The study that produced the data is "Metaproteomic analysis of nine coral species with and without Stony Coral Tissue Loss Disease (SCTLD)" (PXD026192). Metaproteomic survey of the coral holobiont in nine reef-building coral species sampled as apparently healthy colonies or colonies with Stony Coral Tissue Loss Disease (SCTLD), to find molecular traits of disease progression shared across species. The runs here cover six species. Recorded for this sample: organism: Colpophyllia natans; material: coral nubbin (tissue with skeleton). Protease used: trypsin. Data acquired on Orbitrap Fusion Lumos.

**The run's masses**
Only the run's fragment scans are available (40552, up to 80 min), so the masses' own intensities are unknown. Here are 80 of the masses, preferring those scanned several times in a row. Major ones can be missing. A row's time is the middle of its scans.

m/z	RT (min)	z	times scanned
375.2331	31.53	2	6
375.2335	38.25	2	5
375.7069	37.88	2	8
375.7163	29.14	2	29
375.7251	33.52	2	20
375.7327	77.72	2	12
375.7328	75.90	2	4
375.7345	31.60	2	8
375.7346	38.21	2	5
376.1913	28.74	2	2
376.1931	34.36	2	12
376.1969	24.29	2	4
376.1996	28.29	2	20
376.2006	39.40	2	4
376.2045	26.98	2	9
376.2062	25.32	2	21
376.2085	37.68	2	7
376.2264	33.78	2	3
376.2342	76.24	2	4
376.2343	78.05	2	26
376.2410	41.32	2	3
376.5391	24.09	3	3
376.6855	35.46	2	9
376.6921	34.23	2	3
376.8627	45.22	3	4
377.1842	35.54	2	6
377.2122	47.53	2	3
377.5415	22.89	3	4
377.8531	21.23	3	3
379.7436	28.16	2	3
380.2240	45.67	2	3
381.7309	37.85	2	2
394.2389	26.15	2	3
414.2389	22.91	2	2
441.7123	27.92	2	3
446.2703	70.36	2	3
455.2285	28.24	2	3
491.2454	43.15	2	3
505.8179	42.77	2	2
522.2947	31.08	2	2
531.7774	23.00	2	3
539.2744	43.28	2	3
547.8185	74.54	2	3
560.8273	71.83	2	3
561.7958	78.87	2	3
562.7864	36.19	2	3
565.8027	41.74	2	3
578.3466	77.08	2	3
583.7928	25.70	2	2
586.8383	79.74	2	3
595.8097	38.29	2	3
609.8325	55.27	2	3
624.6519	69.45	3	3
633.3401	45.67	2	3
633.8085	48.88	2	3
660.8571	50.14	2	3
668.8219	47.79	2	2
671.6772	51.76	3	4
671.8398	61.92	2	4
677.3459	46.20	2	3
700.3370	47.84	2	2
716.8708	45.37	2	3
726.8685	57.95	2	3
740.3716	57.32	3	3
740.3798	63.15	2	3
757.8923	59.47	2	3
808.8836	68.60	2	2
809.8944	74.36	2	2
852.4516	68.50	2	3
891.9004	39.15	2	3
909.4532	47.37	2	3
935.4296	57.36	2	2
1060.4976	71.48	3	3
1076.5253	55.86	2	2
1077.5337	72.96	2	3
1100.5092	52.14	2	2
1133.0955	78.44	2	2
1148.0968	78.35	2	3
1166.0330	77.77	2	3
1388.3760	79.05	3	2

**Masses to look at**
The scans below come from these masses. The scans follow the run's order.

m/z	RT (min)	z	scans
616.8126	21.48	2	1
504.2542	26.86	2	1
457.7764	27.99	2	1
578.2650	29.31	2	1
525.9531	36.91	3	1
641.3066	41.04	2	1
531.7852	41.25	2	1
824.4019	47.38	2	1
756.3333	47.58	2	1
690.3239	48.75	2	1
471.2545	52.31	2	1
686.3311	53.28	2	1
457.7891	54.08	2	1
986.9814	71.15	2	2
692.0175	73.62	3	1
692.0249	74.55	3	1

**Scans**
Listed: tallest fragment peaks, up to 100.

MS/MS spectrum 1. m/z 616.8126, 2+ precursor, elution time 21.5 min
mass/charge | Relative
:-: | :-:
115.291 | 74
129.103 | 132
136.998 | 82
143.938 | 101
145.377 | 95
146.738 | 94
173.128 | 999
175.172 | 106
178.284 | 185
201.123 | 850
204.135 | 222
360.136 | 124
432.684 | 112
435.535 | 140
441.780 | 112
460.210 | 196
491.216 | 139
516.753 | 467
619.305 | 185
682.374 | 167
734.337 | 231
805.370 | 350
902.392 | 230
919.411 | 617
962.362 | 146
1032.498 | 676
Call: TVINADKDGDGK (almost certain, 98%)
Assigned peaks: 129.103: y1-H2O; 173.128: a2; 201.123: b2; 204.135: y2; 460.210: y9++; 516.753: y10++; 619.305: y6; 734.337: y7; 805.370: y8; 902.392: y9-NH3; 919.411: y9; 1032.498: y10

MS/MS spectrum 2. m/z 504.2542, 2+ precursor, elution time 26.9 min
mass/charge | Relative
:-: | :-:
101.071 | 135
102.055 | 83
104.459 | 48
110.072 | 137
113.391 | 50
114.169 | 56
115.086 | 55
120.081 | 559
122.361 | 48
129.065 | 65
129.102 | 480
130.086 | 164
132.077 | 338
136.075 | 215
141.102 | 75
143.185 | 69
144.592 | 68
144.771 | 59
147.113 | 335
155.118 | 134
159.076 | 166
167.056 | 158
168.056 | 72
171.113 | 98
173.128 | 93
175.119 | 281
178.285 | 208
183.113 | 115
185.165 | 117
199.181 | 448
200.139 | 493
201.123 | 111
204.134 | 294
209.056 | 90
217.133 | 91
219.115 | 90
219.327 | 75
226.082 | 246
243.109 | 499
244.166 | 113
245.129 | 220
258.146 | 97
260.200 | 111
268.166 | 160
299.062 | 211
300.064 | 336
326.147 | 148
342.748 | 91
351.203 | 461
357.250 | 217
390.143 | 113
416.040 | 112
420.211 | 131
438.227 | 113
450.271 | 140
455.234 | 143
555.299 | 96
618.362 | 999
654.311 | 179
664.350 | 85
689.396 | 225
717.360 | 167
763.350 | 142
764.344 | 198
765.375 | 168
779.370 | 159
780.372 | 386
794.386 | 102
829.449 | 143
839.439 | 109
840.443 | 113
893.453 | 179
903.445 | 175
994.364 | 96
Call: NQM(+15.99)PAVFGK (almost certain, 99%)
Assigned peaks: 101.071: imm Q; 120.081: imm F; 129.102: y1-H2O; 130.086: y1-NH3; 147.113: y1; 204.134: y2; 226.082: b2-NH3; 243.109: b2; 268.166: internal PAV; 326.147: b3-CH4SO; 351.203: y3; 390.143: b3; 450.271: y4; 618.362: y6; 893.453: y8

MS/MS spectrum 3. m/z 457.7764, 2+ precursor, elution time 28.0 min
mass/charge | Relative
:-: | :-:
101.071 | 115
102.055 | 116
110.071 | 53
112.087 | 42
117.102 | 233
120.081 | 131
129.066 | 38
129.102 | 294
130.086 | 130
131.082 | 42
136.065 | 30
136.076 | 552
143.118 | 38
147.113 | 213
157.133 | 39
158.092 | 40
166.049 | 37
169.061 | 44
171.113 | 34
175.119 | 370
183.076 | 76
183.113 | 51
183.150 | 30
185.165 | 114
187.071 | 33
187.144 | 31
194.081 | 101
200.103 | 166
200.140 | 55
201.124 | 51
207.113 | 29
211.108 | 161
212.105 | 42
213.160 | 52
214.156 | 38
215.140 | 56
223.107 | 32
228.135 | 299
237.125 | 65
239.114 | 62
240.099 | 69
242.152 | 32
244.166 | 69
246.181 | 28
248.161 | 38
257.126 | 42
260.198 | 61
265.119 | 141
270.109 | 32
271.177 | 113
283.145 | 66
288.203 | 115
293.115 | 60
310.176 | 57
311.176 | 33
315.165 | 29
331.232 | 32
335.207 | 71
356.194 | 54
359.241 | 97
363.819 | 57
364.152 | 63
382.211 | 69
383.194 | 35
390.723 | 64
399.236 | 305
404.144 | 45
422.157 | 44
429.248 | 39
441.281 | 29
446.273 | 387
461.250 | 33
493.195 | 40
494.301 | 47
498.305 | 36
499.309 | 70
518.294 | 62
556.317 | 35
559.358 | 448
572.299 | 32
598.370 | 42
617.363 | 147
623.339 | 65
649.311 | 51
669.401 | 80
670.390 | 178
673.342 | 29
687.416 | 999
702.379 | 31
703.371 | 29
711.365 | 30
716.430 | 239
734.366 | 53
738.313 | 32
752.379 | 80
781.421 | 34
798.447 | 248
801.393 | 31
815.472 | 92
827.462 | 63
Call: VQQLSAIR (almost certain, 99%)
Assigned peaks: 101.071: imm Q; 112.087: imm R-NH3; 158.092: y1-NH3; 175.119: y1; 183.113: internal LS-H2O; 200.140: a2; 201.124: internal LS; 211.108: b2-NH3; 214.156: internal QL-CO; 228.135: b2; 242.152: internal QL; 257.126: internal QQ; 271.177: y2-NH3; 288.203: y2; 335.207: y6-H2O++; 356.194: b3; 359.241: y3; 399.236: y7-H2O++; 429.248: y4-NH3; 446.273: y4; 559.358: y5; 669.401: y6-H2O; 670.390: y6-NH3; 687.416: y6; 798.447: y7-NH3; 815.472: y7

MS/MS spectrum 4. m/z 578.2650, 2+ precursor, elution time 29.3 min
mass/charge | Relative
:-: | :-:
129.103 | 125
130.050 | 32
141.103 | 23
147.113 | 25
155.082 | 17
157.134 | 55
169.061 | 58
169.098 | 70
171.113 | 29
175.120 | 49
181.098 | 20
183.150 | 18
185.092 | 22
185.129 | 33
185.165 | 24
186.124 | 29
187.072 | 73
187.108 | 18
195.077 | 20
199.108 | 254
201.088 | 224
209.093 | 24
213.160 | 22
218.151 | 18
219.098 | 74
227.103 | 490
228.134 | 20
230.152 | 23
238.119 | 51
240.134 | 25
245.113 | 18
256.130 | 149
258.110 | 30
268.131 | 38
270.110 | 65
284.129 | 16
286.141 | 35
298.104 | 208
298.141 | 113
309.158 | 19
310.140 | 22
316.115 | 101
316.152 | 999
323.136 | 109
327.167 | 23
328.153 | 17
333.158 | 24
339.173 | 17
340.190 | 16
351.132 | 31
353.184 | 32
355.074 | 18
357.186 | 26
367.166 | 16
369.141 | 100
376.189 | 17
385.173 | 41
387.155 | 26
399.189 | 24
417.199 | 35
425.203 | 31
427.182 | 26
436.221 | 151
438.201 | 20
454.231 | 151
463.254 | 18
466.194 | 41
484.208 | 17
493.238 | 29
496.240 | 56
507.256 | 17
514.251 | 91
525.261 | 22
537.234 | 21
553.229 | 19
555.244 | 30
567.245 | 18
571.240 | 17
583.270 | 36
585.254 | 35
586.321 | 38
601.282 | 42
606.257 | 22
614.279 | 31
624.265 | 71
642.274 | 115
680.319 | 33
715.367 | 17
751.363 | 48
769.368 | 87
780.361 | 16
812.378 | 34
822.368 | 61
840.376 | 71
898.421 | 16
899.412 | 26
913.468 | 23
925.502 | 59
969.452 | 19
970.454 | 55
Call: EGEAPASPTPEA (almost certain, 99%)
Assigned peaks: 141.103: internal AP-CO; 169.061: b2-H2O; 169.098: internal AP; 171.113: internal PT-CO; 181.098: internal PT-H2O; 185.092: internal SP; 187.072: b2; 199.108: internal PT; 201.088: y2-H2O; 209.093: internal PE-H2O; 219.098: y2; 227.103: internal PE; 238.119: internal PAS-H2O; 240.134: internal APA; 256.130: internal PAS; 258.110: internal GEA; 268.131: internal SPT-H2O; 286.141: internal SPT; 298.104: b3-H2O; 298.141: y3-H2O; 310.140: internal TPE-H2O; 316.115: b3; 316.152: y3; 327.167: internal APAS; 328.153: internal TPE; 353.184: internal PASP; 369.141: b4-H2O; 387.155: b4; 399.189: y4-H2O; 417.199: y4; 425.203: internal PTPE; 454.231: internal PASPT; 466.194: b5-H2O; 484.208: b5; 496.240: y5-H2O; 514.251: y5; 537.234: b6-H2O; 555.244: b6; 583.270: y6-H2O; 601.282: y6; 614.279: a7; 624.265: b7-H2O; 642.274: b7; 751.363: y8-H2O; 769.368: y8; 812.378: a9; 822.368: b9-H2O; 840.376: b9; 969.452: y10

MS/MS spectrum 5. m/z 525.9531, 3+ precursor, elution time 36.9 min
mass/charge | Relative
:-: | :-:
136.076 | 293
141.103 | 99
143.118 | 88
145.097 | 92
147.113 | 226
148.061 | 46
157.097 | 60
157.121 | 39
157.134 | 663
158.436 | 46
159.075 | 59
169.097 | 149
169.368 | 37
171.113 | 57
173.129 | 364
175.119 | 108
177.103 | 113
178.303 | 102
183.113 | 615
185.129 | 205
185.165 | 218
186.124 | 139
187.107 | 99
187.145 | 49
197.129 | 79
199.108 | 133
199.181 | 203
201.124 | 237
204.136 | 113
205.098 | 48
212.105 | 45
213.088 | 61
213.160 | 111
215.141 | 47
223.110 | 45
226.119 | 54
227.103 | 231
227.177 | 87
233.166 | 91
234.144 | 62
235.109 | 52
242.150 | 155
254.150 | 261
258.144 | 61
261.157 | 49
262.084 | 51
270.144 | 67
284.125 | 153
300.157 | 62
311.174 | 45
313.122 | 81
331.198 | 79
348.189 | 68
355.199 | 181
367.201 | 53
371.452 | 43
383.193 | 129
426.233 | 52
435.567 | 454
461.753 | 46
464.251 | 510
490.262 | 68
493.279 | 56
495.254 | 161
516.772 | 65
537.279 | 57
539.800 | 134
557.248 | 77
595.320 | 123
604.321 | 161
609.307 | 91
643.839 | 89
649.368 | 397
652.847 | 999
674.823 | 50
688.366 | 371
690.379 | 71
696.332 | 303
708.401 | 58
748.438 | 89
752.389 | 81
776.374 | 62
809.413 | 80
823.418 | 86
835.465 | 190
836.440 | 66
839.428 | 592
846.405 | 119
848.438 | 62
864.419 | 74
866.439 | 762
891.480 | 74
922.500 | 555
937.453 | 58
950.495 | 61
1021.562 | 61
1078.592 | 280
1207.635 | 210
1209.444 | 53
Call: VTAPEGVSSVGKPYGK (almost certain, 99%)
Assigned peaks: 136.076: imm Y; 141.103: internal AP-CO; 147.113: y1; 157.097: internal GV; 169.097: internal AP; 173.129: a2; 183.113: b2-H2O; 186.124: y2-H2O; 187.107: y2-NH3; 199.108: internal PE-CO; 201.124: b2; 204.136: y2; 227.103: internal PE; 254.150: b3-H2O; 270.144: internal TAP; 284.125: internal PEG; 367.201: y3; 383.193: internal PEGV; 435.567: y13+++; 461.753: y9++; 464.251: y4; 539.800: y11++; 595.320: y12-H2O++; 604.321: y12++; 643.839: y13-H2O++; 649.368: y6; 652.847: y13++; 688.366: y14++; 748.438: y7; 835.465: y8; 922.500: y9; 1021.562: y10; 1078.592: y11; 1207.635: y12

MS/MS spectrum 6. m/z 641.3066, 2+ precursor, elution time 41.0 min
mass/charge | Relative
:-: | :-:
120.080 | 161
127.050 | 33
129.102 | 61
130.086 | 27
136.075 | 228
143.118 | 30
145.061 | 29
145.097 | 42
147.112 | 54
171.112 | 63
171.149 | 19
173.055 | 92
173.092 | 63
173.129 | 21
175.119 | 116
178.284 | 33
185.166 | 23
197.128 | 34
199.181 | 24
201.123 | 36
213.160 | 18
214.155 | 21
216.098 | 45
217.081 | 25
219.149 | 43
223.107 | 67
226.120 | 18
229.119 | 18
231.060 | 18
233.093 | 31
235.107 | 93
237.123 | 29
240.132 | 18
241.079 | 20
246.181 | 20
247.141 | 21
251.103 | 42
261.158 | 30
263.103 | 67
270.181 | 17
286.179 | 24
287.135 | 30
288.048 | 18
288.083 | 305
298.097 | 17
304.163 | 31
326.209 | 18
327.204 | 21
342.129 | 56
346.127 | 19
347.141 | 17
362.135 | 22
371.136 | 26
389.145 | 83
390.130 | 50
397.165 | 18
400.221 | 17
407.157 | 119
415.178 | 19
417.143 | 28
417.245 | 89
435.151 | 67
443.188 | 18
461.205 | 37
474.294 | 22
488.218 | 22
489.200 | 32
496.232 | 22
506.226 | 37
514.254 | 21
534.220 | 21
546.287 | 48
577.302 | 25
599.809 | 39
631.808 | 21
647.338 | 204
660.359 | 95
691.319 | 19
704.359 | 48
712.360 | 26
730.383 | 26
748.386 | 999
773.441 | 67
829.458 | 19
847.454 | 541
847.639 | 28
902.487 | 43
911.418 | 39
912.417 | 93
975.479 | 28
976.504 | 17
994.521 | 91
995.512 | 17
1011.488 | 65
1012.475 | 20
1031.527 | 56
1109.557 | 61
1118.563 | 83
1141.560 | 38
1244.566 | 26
Call: GDDFITSEIER (highly likely, 95%)
Assigned peaks: 120.080: imm F; 145.061: a2; 173.055: b2; 175.119: y1; 287.135: y2-NH3; 288.083: b3; 304.163: y2; 400.221: y3-NH3; 407.157: a4; 417.143: b4-H2O; 417.245: y3; 435.151: b4; 546.287: y4; 847.454: y7; 976.504: y8-H2O; 994.521: y8; 1109.557: y9

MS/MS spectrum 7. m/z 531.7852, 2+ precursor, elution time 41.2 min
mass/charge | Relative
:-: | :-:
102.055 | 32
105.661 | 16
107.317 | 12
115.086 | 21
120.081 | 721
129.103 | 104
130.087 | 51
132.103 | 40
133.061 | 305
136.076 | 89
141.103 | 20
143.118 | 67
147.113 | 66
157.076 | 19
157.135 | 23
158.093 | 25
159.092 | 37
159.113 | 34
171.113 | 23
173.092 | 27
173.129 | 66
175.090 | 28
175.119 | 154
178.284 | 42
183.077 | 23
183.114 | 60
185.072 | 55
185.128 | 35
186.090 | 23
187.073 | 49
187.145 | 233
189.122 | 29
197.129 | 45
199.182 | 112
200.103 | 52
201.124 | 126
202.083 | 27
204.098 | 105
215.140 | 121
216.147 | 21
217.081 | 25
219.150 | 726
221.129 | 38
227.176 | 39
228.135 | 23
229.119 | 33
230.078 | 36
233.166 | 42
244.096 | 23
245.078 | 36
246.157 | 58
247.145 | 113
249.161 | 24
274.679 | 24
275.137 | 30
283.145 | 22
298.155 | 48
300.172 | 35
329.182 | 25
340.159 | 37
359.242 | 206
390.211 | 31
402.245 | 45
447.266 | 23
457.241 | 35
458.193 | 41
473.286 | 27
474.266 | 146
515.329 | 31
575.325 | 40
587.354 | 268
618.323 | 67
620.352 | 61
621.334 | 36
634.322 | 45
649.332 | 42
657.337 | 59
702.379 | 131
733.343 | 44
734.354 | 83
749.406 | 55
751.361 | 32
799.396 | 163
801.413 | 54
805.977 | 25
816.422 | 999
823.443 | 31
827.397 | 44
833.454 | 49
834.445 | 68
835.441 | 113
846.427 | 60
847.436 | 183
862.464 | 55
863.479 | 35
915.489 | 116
Call: FVNDLDIAR (almost certain, 99%)
Assigned peaks: 120.081: imm F; 157.135: internal IA-CO; 158.093: y1-NH3; 175.119: y1; 185.128: internal IA; 201.124: internal DL-CO; 202.083: internal ND-CO; 219.150: a2; 229.119: internal DL; 230.078: internal ND; 246.157: y2; 247.145: b2; 359.242: y3; 457.241: y4-NH3; 474.266: y4; 587.354: y5; 702.379: y6; 799.396: b7-H2O; 816.422: y7; 915.489: y8

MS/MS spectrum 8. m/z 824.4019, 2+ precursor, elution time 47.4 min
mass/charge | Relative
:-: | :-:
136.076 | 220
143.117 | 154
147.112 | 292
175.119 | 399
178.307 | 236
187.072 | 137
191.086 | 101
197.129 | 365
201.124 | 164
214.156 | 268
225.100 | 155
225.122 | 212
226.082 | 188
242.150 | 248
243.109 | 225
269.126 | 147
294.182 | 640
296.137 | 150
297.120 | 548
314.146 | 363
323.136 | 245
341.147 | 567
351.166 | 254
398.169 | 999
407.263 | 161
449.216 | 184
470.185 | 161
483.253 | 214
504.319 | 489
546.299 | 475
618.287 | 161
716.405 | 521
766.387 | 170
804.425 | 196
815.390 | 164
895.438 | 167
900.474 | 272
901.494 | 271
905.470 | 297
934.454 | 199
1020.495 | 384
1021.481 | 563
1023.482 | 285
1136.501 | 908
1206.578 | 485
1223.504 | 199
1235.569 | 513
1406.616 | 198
Call: QNAQWDTGENPIFK (highly likely, 90%)
Assigned peaks: 147.112: y1; 225.100: b2-H2O; 226.082: b2-NH3; 243.109: b2; 294.182: y2; 296.137: b3-H2O; 297.120: b3-NH3; 314.146: b3; 323.136: internal ENP-H2O; 341.147: internal ENP; 398.169: internal GENP; 407.263: y3; 504.319: y4; 804.425: y7; 815.390: precursor-H2O++; 905.470: y8; 1020.495: y9; 1206.578: y10; 1223.504: b11-H2O

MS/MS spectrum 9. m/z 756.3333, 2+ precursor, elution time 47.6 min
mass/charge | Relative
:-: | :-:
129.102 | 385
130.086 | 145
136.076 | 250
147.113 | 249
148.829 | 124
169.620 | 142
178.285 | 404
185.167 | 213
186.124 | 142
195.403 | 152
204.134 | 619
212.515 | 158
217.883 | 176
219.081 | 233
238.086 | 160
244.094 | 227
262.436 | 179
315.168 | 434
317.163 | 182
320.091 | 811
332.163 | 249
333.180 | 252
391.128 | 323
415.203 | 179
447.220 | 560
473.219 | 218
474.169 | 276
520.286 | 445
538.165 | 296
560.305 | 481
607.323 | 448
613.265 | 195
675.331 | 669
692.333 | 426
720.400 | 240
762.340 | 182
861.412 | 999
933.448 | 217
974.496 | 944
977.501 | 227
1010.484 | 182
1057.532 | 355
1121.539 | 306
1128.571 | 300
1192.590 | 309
Call: DGM(+15.99)AM(+15.99)LWDLNEGK (almost certain, 99%)
Assigned peaks: 129.102: y1-H2O; 130.086: y1-NH3; 147.113: y1; 186.124: y2-H2O; 204.134: y2; 219.081: internal M(+15.99)A; 244.094: internal NE; 315.168: y3-H2O; 320.091: b3; 332.163: internal AM(+15.99)L; 333.180: y3; 391.128: b4; 447.220: y4; 474.169: b5-CH4SO; 538.165: b5; 560.305: y5; 675.331: y6; 861.412: y7; 974.496: y8; 1057.532: y9-CH4SO; 1121.539: y9; 1128.571: y10-CH4SO

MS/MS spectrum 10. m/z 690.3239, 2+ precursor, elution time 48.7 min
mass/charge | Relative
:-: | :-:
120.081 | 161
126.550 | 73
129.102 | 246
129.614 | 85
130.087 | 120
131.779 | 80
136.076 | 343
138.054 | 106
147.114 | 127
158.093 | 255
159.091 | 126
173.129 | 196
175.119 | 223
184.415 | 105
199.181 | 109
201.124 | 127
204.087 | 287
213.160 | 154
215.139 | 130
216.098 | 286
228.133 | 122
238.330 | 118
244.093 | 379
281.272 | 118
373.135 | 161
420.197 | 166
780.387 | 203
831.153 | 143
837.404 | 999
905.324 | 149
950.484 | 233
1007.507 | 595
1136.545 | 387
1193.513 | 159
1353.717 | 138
Call: NEEGLGFNVMGGR (almost certain, 99%)
Assigned peaks: 120.081: imm F; 158.093: y1-NH3; 175.119: y1; 216.098: a2; 228.133: internal GLG; 244.093: b2; 373.135: b3; 420.197: y4; 780.387: y7; 837.404: y8; 950.484: y9; 1007.507: y10; 1136.545: y11

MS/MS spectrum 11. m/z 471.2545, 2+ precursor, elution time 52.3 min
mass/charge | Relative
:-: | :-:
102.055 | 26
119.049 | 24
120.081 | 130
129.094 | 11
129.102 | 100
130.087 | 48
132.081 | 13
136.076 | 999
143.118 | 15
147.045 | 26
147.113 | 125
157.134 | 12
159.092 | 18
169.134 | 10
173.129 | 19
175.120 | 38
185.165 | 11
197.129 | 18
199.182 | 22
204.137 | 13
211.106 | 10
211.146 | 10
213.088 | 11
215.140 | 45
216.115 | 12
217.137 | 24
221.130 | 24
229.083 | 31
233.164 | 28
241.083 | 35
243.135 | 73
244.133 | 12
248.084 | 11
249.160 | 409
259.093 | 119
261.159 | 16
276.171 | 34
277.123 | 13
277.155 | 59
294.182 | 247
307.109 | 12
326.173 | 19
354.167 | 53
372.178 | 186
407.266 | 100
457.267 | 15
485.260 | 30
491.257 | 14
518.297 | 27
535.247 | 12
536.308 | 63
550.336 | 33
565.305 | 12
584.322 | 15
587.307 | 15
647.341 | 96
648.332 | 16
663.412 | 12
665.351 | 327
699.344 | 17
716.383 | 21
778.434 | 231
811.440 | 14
Call: YLEELFK (almost certain, 99%)
Assigned peaks: 102.055: imm E; 120.081: imm F; 129.102: y1-H2O; 130.087: y1-NH3; 136.076: imm Y; 147.113: y1; 215.140: internal LE-CO; 233.164: internal LF-CO; 241.083: internal EE-H2O; 243.135: internal LE; 249.160: a2; 259.093: internal EE; 261.159: internal LF; 276.171: y2-H2O; 277.155: b2; 294.182: y2; 354.167: internal LEE-H2O; 372.178: internal LEE; 407.266: y3; 485.260: internal LEEL; 518.297: y4-H2O; 535.247: b4; 536.308: y4; 647.341: y5-H2O; 648.332: b5; 665.351: y5; 778.434: y6

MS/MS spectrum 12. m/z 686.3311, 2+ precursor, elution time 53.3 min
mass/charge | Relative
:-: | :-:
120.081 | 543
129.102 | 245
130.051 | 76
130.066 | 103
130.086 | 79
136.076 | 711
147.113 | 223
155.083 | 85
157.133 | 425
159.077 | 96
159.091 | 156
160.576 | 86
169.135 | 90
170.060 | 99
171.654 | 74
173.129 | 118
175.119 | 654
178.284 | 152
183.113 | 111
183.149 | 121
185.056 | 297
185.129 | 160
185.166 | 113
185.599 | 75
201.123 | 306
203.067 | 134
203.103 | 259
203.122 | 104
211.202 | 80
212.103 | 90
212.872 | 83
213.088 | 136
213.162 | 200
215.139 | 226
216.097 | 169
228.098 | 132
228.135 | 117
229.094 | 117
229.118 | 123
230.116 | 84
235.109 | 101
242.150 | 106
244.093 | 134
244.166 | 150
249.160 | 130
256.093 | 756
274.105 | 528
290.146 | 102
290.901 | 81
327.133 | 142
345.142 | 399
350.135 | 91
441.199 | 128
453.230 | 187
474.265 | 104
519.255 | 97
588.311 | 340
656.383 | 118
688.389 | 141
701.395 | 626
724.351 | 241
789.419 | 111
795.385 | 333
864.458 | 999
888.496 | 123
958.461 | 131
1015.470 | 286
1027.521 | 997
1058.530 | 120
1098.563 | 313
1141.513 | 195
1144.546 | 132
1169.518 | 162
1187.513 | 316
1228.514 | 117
Call: DSAAYYLNALDR (almost certain, 99%)
Assigned peaks: 136.076: imm Y; 157.133: internal AL-CO; 159.077: internal SA; 175.119: y1; 185.056: b2-H2O; 185.129: internal AL; 201.123: internal LD-CO; 203.067: b2; 212.103: internal SAA-H2O; 228.135: internal LN; 229.118: internal LD; 230.116: internal SAA; 235.109: internal AY; 256.093: b3-H2O; 274.105: b3; 290.146: y2; 327.133: b4-H2O; 345.142: b4; 474.265: y4; 588.311: y5; 701.395: y6; 864.458: y7; 1027.521: y8; 1098.563: y9

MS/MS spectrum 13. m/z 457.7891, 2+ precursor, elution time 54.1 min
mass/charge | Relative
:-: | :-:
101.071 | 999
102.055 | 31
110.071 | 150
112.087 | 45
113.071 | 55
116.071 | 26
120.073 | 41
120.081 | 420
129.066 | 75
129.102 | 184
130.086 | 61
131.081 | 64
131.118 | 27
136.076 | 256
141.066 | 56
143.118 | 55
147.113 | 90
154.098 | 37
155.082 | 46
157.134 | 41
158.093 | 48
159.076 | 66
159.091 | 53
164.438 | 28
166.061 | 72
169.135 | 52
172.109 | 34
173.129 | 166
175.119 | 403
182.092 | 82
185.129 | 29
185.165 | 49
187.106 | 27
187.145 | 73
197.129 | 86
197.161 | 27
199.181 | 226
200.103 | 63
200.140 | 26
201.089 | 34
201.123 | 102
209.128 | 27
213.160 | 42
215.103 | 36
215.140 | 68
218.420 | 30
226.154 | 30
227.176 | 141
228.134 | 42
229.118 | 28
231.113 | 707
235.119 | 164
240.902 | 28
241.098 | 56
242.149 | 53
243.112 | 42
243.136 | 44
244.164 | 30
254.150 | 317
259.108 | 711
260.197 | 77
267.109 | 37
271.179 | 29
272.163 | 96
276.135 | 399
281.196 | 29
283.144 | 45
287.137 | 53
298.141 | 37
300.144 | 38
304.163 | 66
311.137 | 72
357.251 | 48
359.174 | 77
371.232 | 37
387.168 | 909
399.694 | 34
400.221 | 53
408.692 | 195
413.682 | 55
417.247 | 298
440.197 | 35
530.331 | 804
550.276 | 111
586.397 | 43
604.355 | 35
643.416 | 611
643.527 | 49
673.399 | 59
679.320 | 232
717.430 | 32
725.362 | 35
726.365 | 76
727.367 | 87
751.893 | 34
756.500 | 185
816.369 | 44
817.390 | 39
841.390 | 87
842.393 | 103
Call: GTILLLER (almost certain, 99%)
Assigned peaks: 102.055: imm E; 112.087: imm R-NH3; 131.081: a2; 141.066: b2-H2O; 158.093: y1-NH3; 159.076: b2; 175.119: y1; 244.164: a3; 254.150: b3-H2O; 272.163: b3; 287.137: y2-NH3; 304.163: y2; 400.221: y3-NH3; 417.247: y3; 530.331: y4; 643.416: y5; 756.500: y6

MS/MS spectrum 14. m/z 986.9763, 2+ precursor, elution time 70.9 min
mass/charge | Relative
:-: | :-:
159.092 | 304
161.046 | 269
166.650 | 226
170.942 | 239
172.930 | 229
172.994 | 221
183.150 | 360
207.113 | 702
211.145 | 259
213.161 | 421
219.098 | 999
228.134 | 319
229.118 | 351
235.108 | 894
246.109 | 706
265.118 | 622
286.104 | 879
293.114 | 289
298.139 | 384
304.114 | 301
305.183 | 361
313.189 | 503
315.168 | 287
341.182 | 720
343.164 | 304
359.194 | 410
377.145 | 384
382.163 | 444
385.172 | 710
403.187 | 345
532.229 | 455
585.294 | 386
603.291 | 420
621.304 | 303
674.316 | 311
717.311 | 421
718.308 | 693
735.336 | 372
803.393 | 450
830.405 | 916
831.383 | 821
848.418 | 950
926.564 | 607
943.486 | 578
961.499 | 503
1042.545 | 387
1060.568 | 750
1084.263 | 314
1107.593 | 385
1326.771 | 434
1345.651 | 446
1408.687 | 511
Call: SGTIFDNILVTDSVEYAE (highly likely, 90%)
Assigned peaks: 207.113: internal YA-CO; 213.161: internal LV; 219.098: y2; 228.134: internal NI; 229.118: internal VE; 235.108: internal YA; 246.109: b3; 265.118: internal EY-CO; 286.104: internal TDS-H2O; 293.114: internal EY; 304.114: internal TDS; 341.182: b4-H2O; 343.164: internal DNI; 359.194: b4; 377.145: internal FDN; 382.163: y3; 718.308: b7-NH3; 735.336: b7; 830.405: b8-H2O; 831.383: b8-NH3; 848.418: b8; 943.486: b9-H2O; 961.499: b9; 1042.545: b10-H2O; 1060.568: b10; 1345.651: b13-H2O

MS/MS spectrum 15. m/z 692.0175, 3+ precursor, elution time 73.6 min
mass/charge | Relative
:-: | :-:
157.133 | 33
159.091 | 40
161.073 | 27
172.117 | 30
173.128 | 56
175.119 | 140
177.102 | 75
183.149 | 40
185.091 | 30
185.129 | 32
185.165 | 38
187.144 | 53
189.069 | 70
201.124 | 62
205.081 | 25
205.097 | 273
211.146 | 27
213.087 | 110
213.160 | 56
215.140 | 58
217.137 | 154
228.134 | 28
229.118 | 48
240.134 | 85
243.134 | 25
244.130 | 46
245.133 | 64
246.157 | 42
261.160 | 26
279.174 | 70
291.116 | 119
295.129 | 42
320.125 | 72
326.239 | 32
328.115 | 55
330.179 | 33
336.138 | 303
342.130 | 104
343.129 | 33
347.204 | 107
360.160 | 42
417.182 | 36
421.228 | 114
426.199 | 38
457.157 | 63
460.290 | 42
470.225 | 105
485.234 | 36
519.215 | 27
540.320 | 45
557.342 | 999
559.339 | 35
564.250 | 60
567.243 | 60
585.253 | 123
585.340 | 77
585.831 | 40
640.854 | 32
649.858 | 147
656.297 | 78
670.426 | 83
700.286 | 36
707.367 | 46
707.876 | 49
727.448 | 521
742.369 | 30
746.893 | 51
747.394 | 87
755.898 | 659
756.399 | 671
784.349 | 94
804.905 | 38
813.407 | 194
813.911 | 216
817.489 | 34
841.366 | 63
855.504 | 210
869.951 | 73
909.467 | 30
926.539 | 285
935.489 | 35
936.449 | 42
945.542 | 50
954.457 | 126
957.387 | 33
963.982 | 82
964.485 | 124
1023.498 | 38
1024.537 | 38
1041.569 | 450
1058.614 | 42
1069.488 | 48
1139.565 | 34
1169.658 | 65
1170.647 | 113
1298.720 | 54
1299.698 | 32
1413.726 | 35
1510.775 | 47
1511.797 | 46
Call: LGM(+15.99)IDPEEKDAEGLPLTAR isolated at M+3 (highly likely, 90%)
Assigned peaks: 175.119: y1; 246.157: y2; 279.174: y5++; 330.179: y3-NH3; 342.130: internal DPE; 347.204: y3; 460.290: y4; 540.320: y5-NH3; 557.342: y5; 564.250: b10-NH3++; 585.831: y11++; 670.426: y6; 727.448: y7; 1024.537: y10-H2O; 1170.647: y11; 1299.698: y12

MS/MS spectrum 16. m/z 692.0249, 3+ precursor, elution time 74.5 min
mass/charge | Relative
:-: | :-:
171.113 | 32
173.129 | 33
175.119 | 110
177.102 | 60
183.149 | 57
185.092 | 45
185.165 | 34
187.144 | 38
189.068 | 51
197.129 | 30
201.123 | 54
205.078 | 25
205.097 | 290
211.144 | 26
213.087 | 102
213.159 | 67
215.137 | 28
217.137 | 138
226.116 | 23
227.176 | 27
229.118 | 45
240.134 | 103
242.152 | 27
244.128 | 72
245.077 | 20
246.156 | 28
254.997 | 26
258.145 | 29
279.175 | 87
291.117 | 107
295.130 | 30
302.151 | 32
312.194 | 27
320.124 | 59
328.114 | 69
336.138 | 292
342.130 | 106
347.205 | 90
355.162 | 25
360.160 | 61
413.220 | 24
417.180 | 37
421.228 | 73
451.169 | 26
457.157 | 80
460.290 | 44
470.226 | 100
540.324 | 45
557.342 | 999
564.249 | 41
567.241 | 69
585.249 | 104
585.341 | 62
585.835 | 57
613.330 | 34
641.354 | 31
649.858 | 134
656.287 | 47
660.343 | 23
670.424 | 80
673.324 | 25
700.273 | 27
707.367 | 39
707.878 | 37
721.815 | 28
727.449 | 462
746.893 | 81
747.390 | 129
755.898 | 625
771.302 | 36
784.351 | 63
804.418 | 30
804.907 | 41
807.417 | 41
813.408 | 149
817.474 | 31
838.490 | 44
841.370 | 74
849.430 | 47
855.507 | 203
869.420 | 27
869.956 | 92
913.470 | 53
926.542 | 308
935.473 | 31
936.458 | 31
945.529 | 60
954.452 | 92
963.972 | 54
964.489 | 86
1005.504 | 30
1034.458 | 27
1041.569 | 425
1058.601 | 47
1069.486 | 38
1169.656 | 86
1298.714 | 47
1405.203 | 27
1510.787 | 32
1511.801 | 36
Call: LGM(+15.99)IDPEEKDAEGLPLTAR isolated at M+3 (almost certain, 98%)
Assigned peaks: 171.113: b2; 175.119: y1; 246.156: y2; 279.175: y5++; 312.194: internal PLT; 342.130: internal DPE; 347.205: y3; 413.220: b4-H2O; 460.290: y4; 557.342: y5; 564.249: b10-NH3++; 585.835: y11++; 641.354: y12-H2O++; 670.424: y6; 727.449: y7; 838.490: y8-H2O

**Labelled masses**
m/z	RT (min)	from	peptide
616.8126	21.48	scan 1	TVINADKDGDGK
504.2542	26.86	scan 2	NQM(+15.99)PAVFGK
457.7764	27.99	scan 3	VQQLSAIR
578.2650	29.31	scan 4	EGEAPASPTPEA
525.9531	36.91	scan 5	VTAPEGVSSVGKPYGK
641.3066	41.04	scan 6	GDDFITSEIER
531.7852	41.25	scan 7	FVNDLDIAR
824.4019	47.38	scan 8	QNAQWDTGENPIFK
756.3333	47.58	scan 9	DGM(+15.99)AM(+15.99)LWDLNEGK
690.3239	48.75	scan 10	NEEGLGFNVMGGR
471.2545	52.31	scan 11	YLEELFK
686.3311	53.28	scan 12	DSAAYYLNALDR
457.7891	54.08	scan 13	GTILLLER
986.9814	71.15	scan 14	SGTIFDNILVTDSVEYAE
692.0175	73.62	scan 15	LGM(+15.99)IDPEEKDAEGLPLTAR isolated at M+3
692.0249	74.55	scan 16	LGM(+15.99)IDPEEKDAEGLPLTAR isolated at M+3